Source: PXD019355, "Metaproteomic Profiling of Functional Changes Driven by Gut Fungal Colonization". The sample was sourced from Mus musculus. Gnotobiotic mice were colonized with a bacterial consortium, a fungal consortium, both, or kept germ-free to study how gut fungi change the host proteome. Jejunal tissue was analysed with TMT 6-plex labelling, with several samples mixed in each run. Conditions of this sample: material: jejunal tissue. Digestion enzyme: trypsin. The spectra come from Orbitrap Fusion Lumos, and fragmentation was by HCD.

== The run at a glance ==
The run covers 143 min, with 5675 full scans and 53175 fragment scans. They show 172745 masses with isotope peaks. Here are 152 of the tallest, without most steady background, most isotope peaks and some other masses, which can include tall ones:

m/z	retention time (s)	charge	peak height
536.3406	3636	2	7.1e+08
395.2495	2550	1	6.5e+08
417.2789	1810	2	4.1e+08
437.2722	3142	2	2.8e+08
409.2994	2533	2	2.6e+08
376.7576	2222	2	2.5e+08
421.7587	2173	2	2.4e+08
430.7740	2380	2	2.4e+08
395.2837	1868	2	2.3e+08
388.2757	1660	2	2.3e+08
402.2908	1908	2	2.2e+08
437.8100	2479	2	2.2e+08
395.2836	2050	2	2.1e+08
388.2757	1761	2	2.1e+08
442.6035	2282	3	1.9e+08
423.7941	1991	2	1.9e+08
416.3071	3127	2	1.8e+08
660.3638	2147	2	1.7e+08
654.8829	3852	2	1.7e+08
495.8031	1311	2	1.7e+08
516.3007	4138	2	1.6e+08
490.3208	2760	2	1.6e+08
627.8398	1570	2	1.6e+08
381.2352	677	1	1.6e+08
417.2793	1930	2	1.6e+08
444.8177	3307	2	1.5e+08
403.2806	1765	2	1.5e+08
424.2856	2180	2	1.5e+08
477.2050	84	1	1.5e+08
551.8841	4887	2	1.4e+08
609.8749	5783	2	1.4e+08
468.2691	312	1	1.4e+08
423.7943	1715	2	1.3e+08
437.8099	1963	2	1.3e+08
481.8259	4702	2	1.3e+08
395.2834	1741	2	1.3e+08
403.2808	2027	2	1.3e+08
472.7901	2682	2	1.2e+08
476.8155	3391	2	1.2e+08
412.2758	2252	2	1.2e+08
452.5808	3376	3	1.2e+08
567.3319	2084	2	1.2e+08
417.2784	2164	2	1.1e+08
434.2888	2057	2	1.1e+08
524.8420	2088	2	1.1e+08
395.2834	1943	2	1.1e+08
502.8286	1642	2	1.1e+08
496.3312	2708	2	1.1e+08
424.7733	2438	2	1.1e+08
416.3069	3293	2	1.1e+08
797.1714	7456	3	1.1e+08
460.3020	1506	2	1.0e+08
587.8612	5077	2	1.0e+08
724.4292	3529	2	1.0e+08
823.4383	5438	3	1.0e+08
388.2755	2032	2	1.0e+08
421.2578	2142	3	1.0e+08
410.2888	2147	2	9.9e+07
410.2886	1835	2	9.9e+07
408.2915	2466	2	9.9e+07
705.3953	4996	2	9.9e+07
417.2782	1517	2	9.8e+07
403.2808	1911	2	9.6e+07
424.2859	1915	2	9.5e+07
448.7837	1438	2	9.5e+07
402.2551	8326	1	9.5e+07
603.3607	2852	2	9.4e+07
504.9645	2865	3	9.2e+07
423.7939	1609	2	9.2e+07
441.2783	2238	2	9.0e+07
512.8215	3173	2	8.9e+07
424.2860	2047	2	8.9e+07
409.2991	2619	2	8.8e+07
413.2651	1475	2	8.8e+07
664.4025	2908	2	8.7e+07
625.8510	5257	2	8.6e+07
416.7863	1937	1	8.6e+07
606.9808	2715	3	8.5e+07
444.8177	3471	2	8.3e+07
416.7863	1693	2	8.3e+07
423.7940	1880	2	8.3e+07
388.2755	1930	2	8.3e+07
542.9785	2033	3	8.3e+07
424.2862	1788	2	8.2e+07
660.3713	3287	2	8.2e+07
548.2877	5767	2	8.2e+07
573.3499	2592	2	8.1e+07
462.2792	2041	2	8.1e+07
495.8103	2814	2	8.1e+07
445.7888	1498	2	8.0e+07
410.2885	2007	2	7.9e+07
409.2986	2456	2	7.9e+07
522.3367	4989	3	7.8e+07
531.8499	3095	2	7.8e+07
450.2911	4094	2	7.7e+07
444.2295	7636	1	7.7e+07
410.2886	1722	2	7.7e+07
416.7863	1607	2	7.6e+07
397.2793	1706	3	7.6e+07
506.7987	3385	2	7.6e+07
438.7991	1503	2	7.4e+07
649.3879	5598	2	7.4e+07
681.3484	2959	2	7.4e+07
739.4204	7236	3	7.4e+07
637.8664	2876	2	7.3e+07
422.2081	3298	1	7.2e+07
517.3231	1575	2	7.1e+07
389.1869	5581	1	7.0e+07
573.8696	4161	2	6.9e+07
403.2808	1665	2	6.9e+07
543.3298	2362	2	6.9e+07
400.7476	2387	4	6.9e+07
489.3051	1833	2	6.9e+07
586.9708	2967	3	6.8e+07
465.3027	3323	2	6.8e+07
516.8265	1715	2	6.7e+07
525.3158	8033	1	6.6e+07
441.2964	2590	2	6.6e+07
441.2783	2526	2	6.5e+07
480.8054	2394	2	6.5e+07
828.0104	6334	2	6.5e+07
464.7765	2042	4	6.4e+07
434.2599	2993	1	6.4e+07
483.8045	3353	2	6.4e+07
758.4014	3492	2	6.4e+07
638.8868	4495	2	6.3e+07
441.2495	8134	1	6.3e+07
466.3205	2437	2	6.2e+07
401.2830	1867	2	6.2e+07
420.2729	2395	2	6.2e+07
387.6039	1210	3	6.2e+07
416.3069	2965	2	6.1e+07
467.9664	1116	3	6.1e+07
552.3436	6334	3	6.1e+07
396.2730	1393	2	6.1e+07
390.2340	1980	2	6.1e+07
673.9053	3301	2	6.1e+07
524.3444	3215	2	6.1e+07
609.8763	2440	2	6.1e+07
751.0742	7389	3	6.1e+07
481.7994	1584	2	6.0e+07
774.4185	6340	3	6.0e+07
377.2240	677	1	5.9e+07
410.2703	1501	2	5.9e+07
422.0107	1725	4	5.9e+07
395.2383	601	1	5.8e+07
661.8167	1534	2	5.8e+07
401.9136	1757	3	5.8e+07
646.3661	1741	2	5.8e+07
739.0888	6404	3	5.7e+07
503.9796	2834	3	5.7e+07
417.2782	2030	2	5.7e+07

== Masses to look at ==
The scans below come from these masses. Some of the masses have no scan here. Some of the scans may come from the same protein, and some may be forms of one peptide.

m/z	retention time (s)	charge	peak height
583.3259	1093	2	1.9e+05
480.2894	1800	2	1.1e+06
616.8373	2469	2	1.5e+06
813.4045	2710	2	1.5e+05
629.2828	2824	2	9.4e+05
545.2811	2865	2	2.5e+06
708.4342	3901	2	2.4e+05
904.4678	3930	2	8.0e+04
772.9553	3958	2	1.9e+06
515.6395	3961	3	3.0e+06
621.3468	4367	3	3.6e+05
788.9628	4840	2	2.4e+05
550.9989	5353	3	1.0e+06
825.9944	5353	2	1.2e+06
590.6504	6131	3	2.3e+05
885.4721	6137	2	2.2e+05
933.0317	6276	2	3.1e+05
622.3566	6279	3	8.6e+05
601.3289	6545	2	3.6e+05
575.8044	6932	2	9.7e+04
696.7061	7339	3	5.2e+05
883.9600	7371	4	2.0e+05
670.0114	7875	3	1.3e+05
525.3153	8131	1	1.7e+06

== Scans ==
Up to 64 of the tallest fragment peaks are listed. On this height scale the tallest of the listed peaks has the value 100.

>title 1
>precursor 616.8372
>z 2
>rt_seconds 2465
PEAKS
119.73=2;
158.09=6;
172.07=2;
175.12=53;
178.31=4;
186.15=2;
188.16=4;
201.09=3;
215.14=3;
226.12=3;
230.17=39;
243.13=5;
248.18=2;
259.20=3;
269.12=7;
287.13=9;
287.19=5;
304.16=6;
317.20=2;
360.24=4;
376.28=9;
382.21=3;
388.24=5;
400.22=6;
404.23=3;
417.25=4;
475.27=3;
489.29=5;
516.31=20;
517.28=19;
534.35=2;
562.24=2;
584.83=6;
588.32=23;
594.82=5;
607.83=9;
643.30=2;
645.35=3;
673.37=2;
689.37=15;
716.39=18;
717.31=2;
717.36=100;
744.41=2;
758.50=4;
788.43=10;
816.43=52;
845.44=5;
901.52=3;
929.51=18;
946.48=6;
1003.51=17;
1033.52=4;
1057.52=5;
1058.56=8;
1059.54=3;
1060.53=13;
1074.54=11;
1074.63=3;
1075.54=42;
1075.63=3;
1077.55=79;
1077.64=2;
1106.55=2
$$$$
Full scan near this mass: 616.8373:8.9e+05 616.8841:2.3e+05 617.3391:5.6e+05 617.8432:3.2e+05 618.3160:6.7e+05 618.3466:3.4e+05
Rank 1: (+229.16)-GTEAEVLER [almost certain, 99%]
Source protein: 4-trimethylaminobutyraldehyde dehydrogenase (Aldh9a1, Q9JLJ2)
Assignments: y1-NH3+ 158.09, y1+ 175.12, internal EA 201.09, internal LE-CO 215.14, whole tag 230.17, internal LE 243.13, a1+ 259.20, y2-NH3+ 287.13, b1+ 287.19, y2+ 304.16, a2+ 360.24, b2+ 388.24, y3-NH3+ 400.22, y3+ 417.25, a3+ 489.29, y4+ 516.31, b3+ 517.28, b4+ 588.32, precursor-H2O++ 607.83, y5+ 645.35, a5+ 689.37, y6+ 716.39, b5+ 717.36, a6+ 788.43, b6+ 816.43, y7+ 845.44, a7+ 901.52, b7+ 929.51, y8+ 946.48, b8+ 1058.56

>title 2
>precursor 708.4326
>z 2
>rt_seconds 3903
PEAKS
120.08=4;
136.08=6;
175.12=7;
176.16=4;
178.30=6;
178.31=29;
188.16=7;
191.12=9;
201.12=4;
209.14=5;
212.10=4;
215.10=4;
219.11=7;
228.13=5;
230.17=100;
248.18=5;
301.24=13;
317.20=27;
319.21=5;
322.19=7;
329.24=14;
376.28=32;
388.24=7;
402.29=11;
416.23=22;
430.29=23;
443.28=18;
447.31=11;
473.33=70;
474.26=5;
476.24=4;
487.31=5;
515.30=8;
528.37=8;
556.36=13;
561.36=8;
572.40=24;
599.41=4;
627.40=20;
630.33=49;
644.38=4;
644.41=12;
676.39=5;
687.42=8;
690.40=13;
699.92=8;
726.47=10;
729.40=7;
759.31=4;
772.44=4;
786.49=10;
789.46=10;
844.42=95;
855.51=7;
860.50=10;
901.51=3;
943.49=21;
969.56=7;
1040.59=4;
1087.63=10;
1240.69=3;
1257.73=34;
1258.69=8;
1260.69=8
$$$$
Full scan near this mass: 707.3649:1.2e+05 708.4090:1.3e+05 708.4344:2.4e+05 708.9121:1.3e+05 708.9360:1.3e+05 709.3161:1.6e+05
Rank 1: (+229.16)-VNLAVENAK(+229.16) [almost certain, 99%]
Source protein: 4-trimethylaminobutyraldehyde dehydrogenase (Aldh9a1, Q9JLJ2)
Assignments: whole tag 230.17, a1+ 301.24, b1+ 329.24, y1+ 376.28, y2-NH3+ 430.29, b2+ 443.28, y2+ 447.31, a3+ 528.37, b3+ 556.36, y3+ 561.36, a4+ 599.41, b4+ 627.40, y4+ 690.40, precursor-NH3++ 699.92, b5+ 726.47, y5-NH3+ 772.44, y5+ 789.46, b6+ 855.51, y6+ 860.50, b7+ 969.56, b8+ 1040.59, y8+ 1087.63

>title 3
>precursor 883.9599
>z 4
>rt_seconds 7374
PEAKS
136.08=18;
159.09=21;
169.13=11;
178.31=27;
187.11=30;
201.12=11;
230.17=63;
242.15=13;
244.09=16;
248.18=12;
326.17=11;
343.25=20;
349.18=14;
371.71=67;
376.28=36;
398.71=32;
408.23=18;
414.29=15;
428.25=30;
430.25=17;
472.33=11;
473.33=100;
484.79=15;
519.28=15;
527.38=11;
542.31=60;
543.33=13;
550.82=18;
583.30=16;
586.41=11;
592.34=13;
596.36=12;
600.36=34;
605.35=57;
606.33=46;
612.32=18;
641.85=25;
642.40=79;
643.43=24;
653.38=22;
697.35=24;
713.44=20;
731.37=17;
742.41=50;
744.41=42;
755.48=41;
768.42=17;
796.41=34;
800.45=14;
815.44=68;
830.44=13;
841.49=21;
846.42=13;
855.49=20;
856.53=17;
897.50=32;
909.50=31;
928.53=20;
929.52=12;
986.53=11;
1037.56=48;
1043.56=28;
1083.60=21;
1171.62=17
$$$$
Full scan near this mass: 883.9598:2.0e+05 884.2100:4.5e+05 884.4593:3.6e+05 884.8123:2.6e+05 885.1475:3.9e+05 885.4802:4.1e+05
Rank 1: (+229.16)-VAAELQAGTC(+57.02)YINNYNVSPVELPFGGYK(+229.16) [highly likely, 90%]
Source protein: 4-trimethylaminobutyraldehyde dehydrogenase (Aldh9a1, Q9JLJ2)
Assignments: immonium Y 136.08, whole tag 230.17, y1+ 376.28, y3+ 596.36, b4+ 600.36, y4+ 653.38, b5+ 713.44, y5+ 800.45, b6+ 841.49, y6+ 897.50

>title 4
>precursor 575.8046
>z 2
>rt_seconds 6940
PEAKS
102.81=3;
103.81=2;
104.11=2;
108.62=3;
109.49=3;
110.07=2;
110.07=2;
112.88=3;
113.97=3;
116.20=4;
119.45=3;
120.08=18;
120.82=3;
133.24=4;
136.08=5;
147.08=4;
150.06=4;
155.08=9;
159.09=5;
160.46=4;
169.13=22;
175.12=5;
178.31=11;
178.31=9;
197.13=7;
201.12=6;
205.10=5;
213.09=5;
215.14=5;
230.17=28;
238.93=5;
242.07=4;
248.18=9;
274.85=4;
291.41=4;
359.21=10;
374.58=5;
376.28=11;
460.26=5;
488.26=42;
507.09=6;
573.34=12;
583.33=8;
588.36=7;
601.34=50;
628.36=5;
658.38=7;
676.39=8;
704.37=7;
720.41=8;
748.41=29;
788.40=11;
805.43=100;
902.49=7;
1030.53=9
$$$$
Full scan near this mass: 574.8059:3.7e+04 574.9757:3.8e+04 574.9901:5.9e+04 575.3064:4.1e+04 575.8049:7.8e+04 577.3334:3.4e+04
Rank 1: (+229.16)-EEIFGPVM [almost certain, 99%]
Source protein: 4-trimethylaminobutyraldehyde dehydrogenase (Aldh9a1, Q9JLJ2) (or a close relative)
Assignments: immonium F 120.08, y1+ 150.06, internal GP 155.08, internal PV-CO 169.13, internal PV 197.13, internal FG 205.10, whole tag 230.17, b1+ 359.21, a2+ 460.26, b2+ 488.26, a3+ 573.34, b3-H2O+ 583.33, b3+ 601.34, a4+ 720.41, b4+ 748.41, b5+ 805.43, b6+ 902.49

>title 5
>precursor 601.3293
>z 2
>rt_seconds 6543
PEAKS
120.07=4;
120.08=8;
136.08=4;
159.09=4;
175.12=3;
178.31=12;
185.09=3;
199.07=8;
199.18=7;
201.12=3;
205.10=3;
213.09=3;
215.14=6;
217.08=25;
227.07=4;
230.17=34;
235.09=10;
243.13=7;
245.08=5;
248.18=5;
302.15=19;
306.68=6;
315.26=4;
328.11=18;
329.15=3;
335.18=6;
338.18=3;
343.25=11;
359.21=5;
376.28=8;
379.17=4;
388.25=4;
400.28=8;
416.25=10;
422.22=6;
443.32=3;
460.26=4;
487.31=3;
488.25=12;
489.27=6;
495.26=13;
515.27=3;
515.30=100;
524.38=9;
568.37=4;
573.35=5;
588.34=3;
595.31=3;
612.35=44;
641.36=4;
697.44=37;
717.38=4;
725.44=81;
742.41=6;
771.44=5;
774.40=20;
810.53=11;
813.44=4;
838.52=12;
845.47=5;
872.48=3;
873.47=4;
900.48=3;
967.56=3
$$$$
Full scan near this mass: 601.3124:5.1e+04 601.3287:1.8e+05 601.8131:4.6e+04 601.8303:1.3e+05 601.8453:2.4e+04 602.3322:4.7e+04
Rank 1: (+229.16)-LGDPLLEDT [almost certain, 99%]
Source protein: 4-trimethylaminobutyraldehyde dehydrogenase (Aldh9a1, Q9JLJ2)
Assignments: y1+ 120.07, internal DP-CO 185.09, internal DP 213.09, internal LE-CO 215.14, y2-H2O+ 217.08, internal ED-H2O 227.07, whole tag 230.17, y2+ 235.09, internal LE 243.13, internal ED 245.08, a1+ 315.26, b1+ 343.25, b2+ 400.28, a3+ 487.31, b3+ 515.30, b4+ 612.35, a5+ 697.44, b5+ 725.44, a6+ 810.53, b6+ 838.52, b7+ 967.56

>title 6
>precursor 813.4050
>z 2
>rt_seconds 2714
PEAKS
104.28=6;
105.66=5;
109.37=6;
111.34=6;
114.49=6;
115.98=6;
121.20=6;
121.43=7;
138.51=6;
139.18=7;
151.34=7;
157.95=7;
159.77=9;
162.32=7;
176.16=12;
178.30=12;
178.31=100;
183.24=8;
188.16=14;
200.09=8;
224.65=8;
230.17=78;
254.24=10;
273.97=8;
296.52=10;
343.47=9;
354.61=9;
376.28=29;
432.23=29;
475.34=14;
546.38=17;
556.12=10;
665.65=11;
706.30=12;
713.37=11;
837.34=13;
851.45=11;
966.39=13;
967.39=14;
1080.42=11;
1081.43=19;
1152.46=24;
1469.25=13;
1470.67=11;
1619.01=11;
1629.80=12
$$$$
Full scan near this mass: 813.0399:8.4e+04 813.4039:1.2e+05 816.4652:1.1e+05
Rank 1: (+229.16)-SDC(+57.02)NMENAVK(+229.16) [almost certain, 99%]
Source protein: 4-trimethylaminobutyraldehyde dehydrogenase (Aldh9a1, Q9JLJ2)
Assignments: whole tag 230.17, y1+ 376.28, b2+ 432.23, y2+ 475.34, y3+ 546.38, b4+ 706.30, b5+ 837.34, b6+ 966.39, b6+ 13C 967.39, b7+ 1080.42

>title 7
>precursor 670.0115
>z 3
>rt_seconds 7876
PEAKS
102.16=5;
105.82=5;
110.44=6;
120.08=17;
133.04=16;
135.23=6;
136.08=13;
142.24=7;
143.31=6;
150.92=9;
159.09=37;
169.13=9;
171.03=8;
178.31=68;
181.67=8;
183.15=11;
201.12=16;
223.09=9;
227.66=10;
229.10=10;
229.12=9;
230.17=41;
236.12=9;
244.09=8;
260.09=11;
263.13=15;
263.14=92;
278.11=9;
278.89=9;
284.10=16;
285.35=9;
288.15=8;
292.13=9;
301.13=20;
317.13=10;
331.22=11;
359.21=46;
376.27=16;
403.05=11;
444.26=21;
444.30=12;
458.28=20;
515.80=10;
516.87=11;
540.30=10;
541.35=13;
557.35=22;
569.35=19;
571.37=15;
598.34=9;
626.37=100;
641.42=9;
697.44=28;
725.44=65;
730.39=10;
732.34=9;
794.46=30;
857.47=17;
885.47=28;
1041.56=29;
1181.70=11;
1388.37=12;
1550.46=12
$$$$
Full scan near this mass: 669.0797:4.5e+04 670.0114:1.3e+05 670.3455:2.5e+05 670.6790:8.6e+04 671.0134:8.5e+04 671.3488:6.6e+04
Rank 1: (+229.16)-EPLGVC(+57.02)VGIGAWNYPF [highly likely, 90%]
Source protein: 4-trimethylaminobutyraldehyde dehydrogenase (Aldh9a1, Q9JLJ2)
Assignments: immonium F 120.08, immonium C(cam) 133.04, immonium Y 136.08, immonium W 159.09, whole tag 230.17, y2+ 263.14, internal NY 278.11, internal WN 301.13, internal GVC(+57.02) 317.13, a1+ 331.22, b1+ 359.21, a3+ 541.35, b3+ 569.35, b4+ 626.37, a5+ 697.44, b5+ 725.44, a6+ 857.47, b6+ 885.47, b8+ 1041.56

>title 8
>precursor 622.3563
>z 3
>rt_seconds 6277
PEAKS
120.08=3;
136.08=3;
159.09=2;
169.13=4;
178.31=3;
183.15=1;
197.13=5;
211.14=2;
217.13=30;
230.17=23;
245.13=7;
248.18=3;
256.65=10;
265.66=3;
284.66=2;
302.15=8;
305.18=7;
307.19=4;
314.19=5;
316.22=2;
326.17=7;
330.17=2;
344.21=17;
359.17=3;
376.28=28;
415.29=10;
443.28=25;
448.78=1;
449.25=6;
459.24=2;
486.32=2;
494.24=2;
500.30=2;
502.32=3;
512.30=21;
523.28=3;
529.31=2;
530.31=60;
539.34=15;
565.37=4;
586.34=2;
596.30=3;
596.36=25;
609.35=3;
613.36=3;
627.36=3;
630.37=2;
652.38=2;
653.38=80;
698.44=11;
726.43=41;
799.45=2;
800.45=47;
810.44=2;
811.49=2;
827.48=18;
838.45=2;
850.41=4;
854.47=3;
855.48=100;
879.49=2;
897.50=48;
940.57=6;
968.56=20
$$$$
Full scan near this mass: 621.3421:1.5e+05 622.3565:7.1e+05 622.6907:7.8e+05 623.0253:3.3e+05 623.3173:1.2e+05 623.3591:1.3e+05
Relative to scan 3, this peptide measures about 1667.76 Da lighter. Shared peaks include that scan's y1+, y3+, y4+, y5+ and y6+.
Rank 1: (+229.16)-NVSPVELPFGGYK(+229.16) [almost certain, 99%]
Source protein: 4-trimethylaminobutyraldehyde dehydrogenase (Aldh9a1, Q9JLJ2)
Assignments: immonium F 120.08, immonium Y 136.08, internal PV-CO 169.13, internal LP-CO 183.15, internal PV 197.13, internal LP 211.14, internal PF-CO 217.13, whole tag 230.17, internal PF 245.13, internal PFG 302.15, a1+ 316.22, internal PVE 326.17, b1+ 344.21, internal PFGG 359.17, y1+ 376.28, a2+ 415.29, b2+ 443.28, y6++ 449.25, a3+ 502.32, b3-H2O+ 512.30, b3+ 530.31, y2+ 539.34, y3+ 596.36, b4-H2O+ 609.35, b4+ 627.36, y4+ 653.38, a5+ 698.44, b5+ 726.43, y5+ 800.45, a6+ 827.48, b6-NH3+ 838.45, b6+ 855.48, y6+ 897.50, a7+ 940.57, b7+ 968.56

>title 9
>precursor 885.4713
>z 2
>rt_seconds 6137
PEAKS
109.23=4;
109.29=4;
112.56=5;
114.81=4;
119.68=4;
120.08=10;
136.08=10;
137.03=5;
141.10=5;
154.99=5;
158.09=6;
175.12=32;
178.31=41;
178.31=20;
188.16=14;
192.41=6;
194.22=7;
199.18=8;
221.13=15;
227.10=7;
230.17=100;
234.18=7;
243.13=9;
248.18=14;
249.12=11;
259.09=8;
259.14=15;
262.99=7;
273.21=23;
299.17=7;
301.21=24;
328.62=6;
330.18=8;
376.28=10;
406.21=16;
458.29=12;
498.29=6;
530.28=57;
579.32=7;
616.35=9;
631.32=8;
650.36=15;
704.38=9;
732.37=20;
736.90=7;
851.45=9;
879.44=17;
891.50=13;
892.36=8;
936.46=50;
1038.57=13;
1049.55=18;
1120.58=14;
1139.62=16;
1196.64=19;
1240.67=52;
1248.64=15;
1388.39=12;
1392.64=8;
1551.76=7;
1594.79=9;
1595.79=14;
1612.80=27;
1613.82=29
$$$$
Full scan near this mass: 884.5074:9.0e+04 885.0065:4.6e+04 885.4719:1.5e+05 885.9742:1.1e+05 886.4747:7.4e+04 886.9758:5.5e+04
Rank 1: (+229.16)-ANDTTFGLAAGVFTR [almost certain, 99%]
Source protein: 4-trimethylaminobutyraldehyde dehydrogenase (Aldh9a1, Q9JLJ2)
Assignments: immonium F 120.08, y1-NH3+ 158.09, y1+ 175.12, internal TF-CO 221.13, whole tag 230.17, internal TF 249.12, y2-NH3+ 259.14, a1+ 273.21, internal AAGV 299.17, b1+ 301.21, y3-NH3+ 406.21, b3+ 530.28, y5+ 579.32, b4+ 631.32, y6+ 650.36, y7-NH3+ 704.38, b5+ 732.37, b6+ 879.44, y9+ 891.50, b7+ 936.46, y10+ 1038.57, b8+ 1049.55, b9+ 1120.58, y11+ 1139.62, y12+ 1240.67, b11+ 1248.64

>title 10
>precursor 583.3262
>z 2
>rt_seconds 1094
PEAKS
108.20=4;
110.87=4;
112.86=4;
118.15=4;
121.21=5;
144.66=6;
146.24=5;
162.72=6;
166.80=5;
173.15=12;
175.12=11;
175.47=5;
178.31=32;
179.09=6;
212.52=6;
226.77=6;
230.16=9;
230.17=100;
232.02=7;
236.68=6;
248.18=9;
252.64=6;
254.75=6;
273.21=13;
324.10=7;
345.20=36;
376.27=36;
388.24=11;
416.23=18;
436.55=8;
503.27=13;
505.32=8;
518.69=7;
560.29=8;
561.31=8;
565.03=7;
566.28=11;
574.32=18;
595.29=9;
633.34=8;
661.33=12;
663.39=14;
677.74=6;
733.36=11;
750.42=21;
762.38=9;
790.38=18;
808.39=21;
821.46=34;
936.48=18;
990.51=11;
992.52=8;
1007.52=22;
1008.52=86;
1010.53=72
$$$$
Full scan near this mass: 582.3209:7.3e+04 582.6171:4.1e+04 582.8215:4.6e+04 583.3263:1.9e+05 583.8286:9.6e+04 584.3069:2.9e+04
Rank 1: (+229.16)-DASGTEK(+229.16) [almost certain, 99%]
Source protein: 4-trimethylaminobutyraldehyde dehydrogenase (Aldh9a1, Q9JLJ2)
Assignments: whole tag 230.17, b1+ 345.20, y1+ 376.27, a2+ 388.24, b2+ 416.23, b3+ 503.27, y2+ 505.32, b4+ 560.29, precursor-H2O++ 574.32, a5+ 633.34, b5+ 661.33, y4+ 663.39, y5+ 750.42, a6+ 762.38, b6+ 790.38, y6+ 821.46

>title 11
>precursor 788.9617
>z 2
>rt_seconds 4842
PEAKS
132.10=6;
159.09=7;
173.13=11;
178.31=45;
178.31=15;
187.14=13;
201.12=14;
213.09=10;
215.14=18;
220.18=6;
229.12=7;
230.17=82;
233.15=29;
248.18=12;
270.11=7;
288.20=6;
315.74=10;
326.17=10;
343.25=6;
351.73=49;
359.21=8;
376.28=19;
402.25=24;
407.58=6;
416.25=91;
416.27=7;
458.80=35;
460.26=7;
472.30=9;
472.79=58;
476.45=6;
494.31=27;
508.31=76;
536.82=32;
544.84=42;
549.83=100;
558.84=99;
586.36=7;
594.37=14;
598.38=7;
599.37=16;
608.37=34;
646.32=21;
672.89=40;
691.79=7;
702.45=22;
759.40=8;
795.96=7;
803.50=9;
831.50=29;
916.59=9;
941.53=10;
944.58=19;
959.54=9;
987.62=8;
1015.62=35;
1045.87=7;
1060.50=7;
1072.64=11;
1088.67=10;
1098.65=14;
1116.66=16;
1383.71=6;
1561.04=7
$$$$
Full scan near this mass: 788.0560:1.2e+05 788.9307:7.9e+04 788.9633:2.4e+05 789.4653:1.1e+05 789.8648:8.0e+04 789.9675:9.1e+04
Rank 1: (+229.16)-K(+229.16)DEIATVETI [almost certain, 99%]
Source protein: 4-trimethylaminobutyraldehyde dehydrogenase (Aldh9a1, Q9JLJ2)
Assignments: y1+ 132.10, internal TV-CO 173.13, internal TV 201.12, y2-H2O+ 215.14, internal VE 229.12, whole tag 230.17, y2+ 233.15, b5++ 508.31, b6-H2O++ 549.83, b6++ 558.84, b7-H2O++ 599.37, b7++ 608.37, b8++ 672.89, b2+ 702.45, a3+ 803.50, b3+ 831.50, a4+ 916.59, b4+ 944.58, a5+ 987.62, b5+ 1015.62, a6+ 1088.67, b6-H2O+ 1098.65, b6+ 1116.66

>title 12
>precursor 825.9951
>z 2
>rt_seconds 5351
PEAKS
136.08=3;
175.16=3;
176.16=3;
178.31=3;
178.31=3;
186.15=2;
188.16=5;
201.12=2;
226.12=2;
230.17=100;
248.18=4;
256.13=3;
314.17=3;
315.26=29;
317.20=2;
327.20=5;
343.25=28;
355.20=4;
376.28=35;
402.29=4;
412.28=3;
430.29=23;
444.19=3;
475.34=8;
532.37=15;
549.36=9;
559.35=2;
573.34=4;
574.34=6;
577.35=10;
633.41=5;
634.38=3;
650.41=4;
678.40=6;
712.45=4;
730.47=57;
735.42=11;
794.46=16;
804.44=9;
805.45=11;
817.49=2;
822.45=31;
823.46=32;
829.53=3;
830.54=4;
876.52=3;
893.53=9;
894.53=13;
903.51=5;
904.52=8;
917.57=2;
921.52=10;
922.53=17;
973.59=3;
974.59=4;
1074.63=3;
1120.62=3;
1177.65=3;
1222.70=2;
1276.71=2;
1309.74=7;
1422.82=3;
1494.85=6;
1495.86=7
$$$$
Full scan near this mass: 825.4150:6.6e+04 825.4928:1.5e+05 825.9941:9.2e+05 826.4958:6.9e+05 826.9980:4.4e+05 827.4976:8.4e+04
Rank 1: (+229.16)-ISFTGSVPTGVK(+229.16) [almost certain, 99%]
Source protein: 4-trimethylaminobutyraldehyde dehydrogenase (Aldh9a1, Q9JLJ2)
Assignments: whole tag 230.17, internal PTG 256.13, a1+ 315.26, b1+ 343.25, internal VPTG 355.20, y1+ 376.28, a2+ 402.29, b2-H2O+ 412.28, b2+ 430.29, y2+ 475.34, y3+ 532.37, a3+ 549.36, b3-H2O+ 559.35, b3+ 577.35, y4+ 633.41, a4+ 650.41, b4+ 678.40, y5-H2O+ 712.45, y5+ 730.47, b5+ 735.42, a6+ 794.46, b6-H2O+ 804.44, b6+ 822.45, b6+ 13C 823.46, y6+ 829.53, a7+ 893.53, b7-H2O+ 903.51, b7+ 921.52, y8+ 973.59, y9+ 1074.63

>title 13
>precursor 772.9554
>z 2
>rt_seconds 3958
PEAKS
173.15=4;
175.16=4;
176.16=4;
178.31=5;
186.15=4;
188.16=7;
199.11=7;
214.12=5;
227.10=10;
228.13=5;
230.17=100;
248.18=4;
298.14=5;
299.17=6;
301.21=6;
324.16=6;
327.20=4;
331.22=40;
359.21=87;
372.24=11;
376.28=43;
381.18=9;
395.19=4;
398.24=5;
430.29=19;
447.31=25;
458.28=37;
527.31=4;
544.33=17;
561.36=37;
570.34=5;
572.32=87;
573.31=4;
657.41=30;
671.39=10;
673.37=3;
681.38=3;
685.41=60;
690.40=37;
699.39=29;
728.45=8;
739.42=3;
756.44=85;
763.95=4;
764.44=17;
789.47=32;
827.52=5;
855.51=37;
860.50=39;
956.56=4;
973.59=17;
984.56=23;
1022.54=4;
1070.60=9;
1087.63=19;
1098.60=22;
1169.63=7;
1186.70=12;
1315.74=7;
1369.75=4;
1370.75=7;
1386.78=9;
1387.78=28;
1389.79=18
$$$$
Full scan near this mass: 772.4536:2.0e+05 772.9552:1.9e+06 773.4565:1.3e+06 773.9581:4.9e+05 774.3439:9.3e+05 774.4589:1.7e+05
Compared with scan 2, this peptide measures about 129.05 Da heavier. Recurring here: that scan's y1+, y2+, y3+, y4+, y5+, y6+ and y8+. Moved by the same mass: that scan's b1+ to 458.28 (b2+ here), b2+ to 572.32 (b3+ here), b3+ to 685.41 (b4+ here), b4+ to 756.44 (b5+ here), b5+ to 855.51 (b6+ here).
Rank 1: (+229.16)-EVNLAVENAK(+229.16) [almost certain, 99%]
Source protein: 4-trimethylaminobutyraldehyde dehydrogenase (Aldh9a1, Q9JLJ2)
Assignments: internal VN 214.12, internal NL 228.13, whole tag 230.17, internal NLA 299.17, internal VNL 327.20, a1+ 331.22, b1+ 359.21, y1+ 376.28, internal VNLA 398.24, a2+ 430.29, y2+ 447.31, b2+ 458.28, y3+ 561.36, b3+ 572.32, a4+ 657.41, y4-NH3+ 673.37, b4+ 685.41, y4+ 690.40, a5+ 728.45, b5-NH3+ 739.42, b5+ 756.44, precursor-H2O++ 763.95, precursor-NH3++ 764.44, y5+ 789.47, a6+ 827.52, b6+ 855.51, y6+ 860.50, y7-NH3+ 956.56, y7+ 973.59, b7+ 984.56, y8-NH3+ 1070.60, y8+ 1087.63, b8+ 1098.60, b9+ 1169.63, y9+ 1186.70

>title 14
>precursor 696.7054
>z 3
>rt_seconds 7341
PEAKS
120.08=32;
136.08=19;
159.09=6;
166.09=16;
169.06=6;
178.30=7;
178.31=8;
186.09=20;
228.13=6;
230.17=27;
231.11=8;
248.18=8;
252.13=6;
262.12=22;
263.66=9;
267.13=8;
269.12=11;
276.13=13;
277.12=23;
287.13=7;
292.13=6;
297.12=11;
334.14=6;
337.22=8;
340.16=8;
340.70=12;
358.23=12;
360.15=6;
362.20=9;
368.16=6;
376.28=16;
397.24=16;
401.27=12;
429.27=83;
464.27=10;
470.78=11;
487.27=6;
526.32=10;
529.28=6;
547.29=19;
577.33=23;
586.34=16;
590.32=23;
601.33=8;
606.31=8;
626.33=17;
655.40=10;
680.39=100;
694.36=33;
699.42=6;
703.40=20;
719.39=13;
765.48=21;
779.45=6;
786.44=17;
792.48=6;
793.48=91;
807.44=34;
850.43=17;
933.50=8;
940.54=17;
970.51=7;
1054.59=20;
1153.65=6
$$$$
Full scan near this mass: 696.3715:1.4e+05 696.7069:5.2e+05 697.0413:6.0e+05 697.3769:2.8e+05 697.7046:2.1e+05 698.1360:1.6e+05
Rank 1: (+229.16)-AGAPPGLFNVVQGGAATGQF [highly likely, 90%]
Source protein: 4-trimethylaminobutyraldehyde dehydrogenase (Aldh9a1, Q9JLJ2)
Assignments: immonium F 120.08, y1+ 166.09, internal QG 186.09, internal VQ 228.13, whole tag 230.17, internal PPG 252.13, internal FN 262.12, internal TGQ-H2O 269.12, y2-H2O+ 276.13, y2-NH3+ 277.12, internal TGQ 287.13, y3-NH3+ 334.14, b2+ 358.23, a3+ 401.27, b3+ 429.27, b4+ 526.32, internal PGLFN 529.28, internal PPGLFN 626.33, b6+ 680.39, a7+ 765.48, b7+ 793.48, b8+ 940.54, b9+ 1054.59, b10+ 1153.65

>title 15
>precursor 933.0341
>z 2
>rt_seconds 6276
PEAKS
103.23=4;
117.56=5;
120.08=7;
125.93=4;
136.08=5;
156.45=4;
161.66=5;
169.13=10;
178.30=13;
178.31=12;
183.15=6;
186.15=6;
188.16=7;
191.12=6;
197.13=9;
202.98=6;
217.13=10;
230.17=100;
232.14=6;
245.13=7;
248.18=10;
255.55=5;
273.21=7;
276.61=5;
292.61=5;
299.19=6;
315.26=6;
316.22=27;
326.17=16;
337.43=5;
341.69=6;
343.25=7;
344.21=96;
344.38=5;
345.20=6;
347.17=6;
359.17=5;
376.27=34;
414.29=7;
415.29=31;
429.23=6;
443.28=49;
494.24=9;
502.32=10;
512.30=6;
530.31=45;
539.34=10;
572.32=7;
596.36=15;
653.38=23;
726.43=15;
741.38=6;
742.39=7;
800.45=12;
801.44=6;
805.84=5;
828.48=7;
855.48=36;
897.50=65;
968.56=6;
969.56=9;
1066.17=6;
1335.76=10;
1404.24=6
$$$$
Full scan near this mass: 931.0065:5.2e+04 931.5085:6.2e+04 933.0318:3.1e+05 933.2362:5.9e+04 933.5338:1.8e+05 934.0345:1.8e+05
Same neutral mass as scan 8, in a different charge state and at about the same time. The peaks in common include that scan's b6+, b7+, y1+, y2+, y3+, y4+, y5+ and y6+.
Rank 1: (+229.16)-NVSPVELPFGGYK(+229.16) [almost certain, 99%]
Source protein: 4-trimethylaminobutyraldehyde dehydrogenase (Aldh9a1, Q9JLJ2)
Assignments: immonium F 120.08, immonium Y 136.08, internal PV-CO 169.13, internal PV 197.13, internal PF-CO 217.13, whole tag 230.17, internal PF 245.13, a1+ 316.22, internal PVE 326.17, b1+ 344.21, internal PFGG 359.17, y1+ 376.27, a2+ 415.29, b2+ 443.28, a3+ 502.32, b3-H2O+ 512.30, b3+ 530.31, y2+ 539.34, y3+ 596.36, y4+ 653.38, b5+ 726.43, y5+ 800.45, b6+ 855.48, y6+ 897.50, b7+ 968.56, y10+ 1335.76

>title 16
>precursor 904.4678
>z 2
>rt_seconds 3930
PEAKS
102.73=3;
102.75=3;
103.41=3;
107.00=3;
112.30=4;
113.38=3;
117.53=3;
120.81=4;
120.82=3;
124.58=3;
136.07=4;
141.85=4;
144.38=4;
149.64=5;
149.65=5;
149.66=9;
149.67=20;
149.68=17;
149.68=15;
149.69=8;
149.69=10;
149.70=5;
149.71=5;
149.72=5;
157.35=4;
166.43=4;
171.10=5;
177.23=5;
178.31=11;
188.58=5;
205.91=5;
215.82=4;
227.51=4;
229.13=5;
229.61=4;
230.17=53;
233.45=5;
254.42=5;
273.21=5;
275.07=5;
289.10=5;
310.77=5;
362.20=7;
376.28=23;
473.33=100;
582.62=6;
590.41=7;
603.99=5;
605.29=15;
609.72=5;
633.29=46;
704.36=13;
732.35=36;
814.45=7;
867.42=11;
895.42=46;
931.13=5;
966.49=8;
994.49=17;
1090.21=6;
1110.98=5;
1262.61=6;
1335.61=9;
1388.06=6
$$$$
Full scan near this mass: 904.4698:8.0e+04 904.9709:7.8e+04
Rank 1: (+229.16)-C(+57.02)GGEVYVPEDPK(+229.16) [almost certain, 99%]
Source protein: 4-trimethylaminobutyraldehyde dehydrogenase (Aldh9a1, Q9JLJ2)
Assignments: whole tag 230.17, a1+ 362.20, y1+ 376.28, y2+ 473.33, a4+ 605.29, b4+ 633.29, a5+ 704.36, b5+ 732.35, y5+ 814.45, a6+ 867.42, b6+ 895.42, a7+ 966.49, b7+ 994.49, b10+ 1335.61

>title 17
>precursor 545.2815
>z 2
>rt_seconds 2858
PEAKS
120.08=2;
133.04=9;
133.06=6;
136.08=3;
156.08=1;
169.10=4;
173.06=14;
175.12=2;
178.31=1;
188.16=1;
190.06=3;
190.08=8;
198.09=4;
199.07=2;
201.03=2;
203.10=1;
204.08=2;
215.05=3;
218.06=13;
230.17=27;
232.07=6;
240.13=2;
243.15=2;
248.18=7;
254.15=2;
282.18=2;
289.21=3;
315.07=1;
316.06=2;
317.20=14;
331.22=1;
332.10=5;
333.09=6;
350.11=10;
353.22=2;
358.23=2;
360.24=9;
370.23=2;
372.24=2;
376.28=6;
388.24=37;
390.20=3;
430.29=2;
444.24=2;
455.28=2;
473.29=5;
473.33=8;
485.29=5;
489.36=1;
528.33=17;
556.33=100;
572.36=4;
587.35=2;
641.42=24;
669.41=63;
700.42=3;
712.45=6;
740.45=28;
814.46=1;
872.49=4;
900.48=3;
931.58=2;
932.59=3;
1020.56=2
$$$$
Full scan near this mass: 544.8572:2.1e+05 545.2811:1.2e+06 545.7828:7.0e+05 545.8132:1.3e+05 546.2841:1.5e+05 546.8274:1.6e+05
Rank 1: (+229.16)-SAPALAC(+57.02)GN [almost certain, 99%]
Source protein: 4-trimethylaminobutyraldehyde dehydrogenase (Aldh9a1, Q9JLJ2)
Assignments: immonium C(cam) 133.04, y1+ 133.06, internal AP 169.10, y2-NH3+ 173.06, internal C(+57.02)G-CO 190.06, y2+ 190.08, internal AC(+57.02)-CO 204.08, internal C(+57.02)G 218.06, whole tag 230.17, internal AC(+57.02) 232.07, internal APA 240.13, internal PAL 282.18, a1+ 289.21, b1+ 317.20, y3-H2O+ 332.10, y3-NH3+ 333.09, y3+ 350.11, internal APAL 353.22, a2+ 360.24, b2-H2O+ 370.23, b2+ 388.24, b3+ 485.29, a4+ 528.33, b4+ 556.33, a5+ 641.42, b5+ 669.41, a6+ 712.45, b6+ 740.45, a7+ 872.49, b7+ 900.48

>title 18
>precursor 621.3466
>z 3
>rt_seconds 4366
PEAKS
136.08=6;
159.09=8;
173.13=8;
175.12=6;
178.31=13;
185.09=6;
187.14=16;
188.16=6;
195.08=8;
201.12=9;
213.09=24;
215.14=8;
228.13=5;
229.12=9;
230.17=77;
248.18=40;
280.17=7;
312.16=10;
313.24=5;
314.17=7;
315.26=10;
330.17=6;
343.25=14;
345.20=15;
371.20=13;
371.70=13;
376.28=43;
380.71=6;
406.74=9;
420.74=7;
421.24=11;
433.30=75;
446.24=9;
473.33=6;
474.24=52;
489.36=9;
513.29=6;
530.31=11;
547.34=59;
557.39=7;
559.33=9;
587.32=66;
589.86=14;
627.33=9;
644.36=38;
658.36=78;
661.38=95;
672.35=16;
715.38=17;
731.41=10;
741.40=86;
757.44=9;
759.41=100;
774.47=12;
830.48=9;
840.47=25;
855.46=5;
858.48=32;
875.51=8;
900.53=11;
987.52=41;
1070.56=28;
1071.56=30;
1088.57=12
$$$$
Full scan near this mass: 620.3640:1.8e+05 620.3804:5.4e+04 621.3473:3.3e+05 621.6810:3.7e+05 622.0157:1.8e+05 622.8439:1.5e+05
Rank 1: (+229.16)-DEIATVETINNGK(+229.16) [almost certain, 99%]
Source protein: 4-trimethylaminobutyraldehyde dehydrogenase (Aldh9a1, Q9JLJ2)
Assignments: internal TV-CO 173.13, internal TI-CO 187.14, internal TV 201.12, internal TI 215.14, internal IN 228.13, internal VE 229.12, whole tag 230.17, internal TVE-H2O 312.16, internal EIA 314.17, internal TVE 330.17, b1+ 345.20, y1+ 376.28, y2+ 433.30, a2+ 446.24, b2+ 474.24, y3-NH3+ 530.31, y3+ 547.34, a3+ 559.33, b3+ 587.32, y4-NH3+ 644.36, b4+ 658.36, y4+ 661.38, a5+ 731.41, b5-H2O+ 741.40, y5-NH3+ 757.44, b5+ 759.41, y5+ 774.47, a6+ 830.48, b6-H2O+ 840.47, b6+ 858.48, y6+ 875.51, b7+ 987.52, b8-H2O+ 1070.56, b8-H2O+ 13C 1071.56, b8+ 1088.57

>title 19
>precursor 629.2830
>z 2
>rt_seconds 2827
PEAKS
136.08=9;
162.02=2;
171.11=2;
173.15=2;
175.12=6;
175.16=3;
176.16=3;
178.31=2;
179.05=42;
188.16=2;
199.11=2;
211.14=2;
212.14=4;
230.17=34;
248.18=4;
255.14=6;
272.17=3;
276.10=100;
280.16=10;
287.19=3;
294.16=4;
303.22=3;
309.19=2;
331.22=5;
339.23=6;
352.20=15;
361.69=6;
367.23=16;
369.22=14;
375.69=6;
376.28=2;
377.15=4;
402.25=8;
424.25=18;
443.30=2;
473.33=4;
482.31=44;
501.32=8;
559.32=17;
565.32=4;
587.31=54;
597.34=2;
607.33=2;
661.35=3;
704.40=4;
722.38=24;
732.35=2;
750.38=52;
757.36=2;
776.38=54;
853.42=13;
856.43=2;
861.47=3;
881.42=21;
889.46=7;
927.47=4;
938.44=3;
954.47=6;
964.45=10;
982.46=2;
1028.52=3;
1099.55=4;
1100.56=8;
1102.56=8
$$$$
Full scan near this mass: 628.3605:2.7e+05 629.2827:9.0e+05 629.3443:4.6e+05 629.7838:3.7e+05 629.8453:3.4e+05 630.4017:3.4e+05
Rank 1: (+229.16)-HGYYMTPC(+57.02) [almost certain, 99%]
Source protein: 4-trimethylaminobutyraldehyde dehydrogenase (Aldh9a1, Q9JLJ2)
Assignments: immonium Y 136.08, internal TP-CO 171.11, y1+ 179.05, internal TP 199.11, whole tag 230.17, y2+ 276.10, a1+ 339.23, b1+ 367.23, b4++ 375.69, y3+ 377.15, b2+ 424.25, a3+ 559.32, b3+ 587.31, a4+ 722.38, b4+ 750.38, a5+ 853.42, b5+ 881.42, a6+ 954.47, b6-H2O+ 964.45, b6+ 982.46

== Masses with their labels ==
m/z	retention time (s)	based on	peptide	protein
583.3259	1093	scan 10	(+229.16)-DASGTEK(+229.16)	Aldh9a1
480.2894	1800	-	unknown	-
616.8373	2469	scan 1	(+229.16)-GTEAEVLER	Aldh9a1
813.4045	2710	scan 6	(+229.16)-SDC(+57.02)NMENAVK(+229.16)	Aldh9a1
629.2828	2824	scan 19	(+229.16)-HGYYMTPC(+57.02)	Aldh9a1
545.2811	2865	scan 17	(+229.16)-SAPALAC(+57.02)GN	Aldh9a1
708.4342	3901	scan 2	(+229.16)-VNLAVENAK(+229.16)	Aldh9a1
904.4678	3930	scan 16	(+229.16)-C(+57.02)GGEVYVPEDPK(+229.16)	Aldh9a1
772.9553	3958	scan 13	(+229.16)-EVNLAVENAK(+229.16)	Aldh9a1
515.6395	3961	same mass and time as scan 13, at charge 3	(+229.16)-EVNLAVENAK(+229.16)	Aldh9a1
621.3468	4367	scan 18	(+229.16)-DEIATVETINNGK(+229.16)	Aldh9a1
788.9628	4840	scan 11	(+229.16)-K(+229.16)DEIATVETI	Aldh9a1
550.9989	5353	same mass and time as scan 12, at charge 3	(+229.16)-ISFTGSVPTGVK(+229.16)	Aldh9a1
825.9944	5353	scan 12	(+229.16)-ISFTGSVPTGVK(+229.16)	Aldh9a1
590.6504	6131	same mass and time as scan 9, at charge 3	(+229.16)-ANDTTFGLAAGVFTR	Aldh9a1
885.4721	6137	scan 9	(+229.16)-ANDTTFGLAAGVFTR	Aldh9a1
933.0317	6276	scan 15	(+229.16)-NVSPVELPFGGYK(+229.16)	Aldh9a1
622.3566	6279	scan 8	(+229.16)-NVSPVELPFGGYK(+229.16)	Aldh9a1
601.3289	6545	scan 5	(+229.16)-LGDPLLEDT	Aldh9a1
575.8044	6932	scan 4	(+229.16)-EEIFGPVM	Aldh9a1 (or a close relative)
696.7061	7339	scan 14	(+229.16)-AGAPPGLFNVVQGGAATGQF	Aldh9a1
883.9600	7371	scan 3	(+229.16)-VAAELQAGTC(+57.02)YINNYNVSPVELPFGGYK(+229.16)	Aldh9a1
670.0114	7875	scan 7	(+229.16)-EPLGVC(+57.02)VGIGAWNYPF	Aldh9a1
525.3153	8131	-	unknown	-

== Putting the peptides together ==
- Scans 1, 2, 3, 4, 5, 6, 7, 8, 9, 10, 11, 12, 13, 14, 15, 16, 17, 18 and 19: 18 peptides of 4-trimethylaminobutyraldehyde dehydrogenase (Aldh9a1, Q9JLJ2). These scans cover residues 24-30, 50-59, 88-101, 145-160, 167-175, 199-218, 228-239, 265-274, 317-325, 355-366, 369-376, 390-397, 403-426 and 434-461 of its 494 residues. 1 of the peptides could also come from a close relative.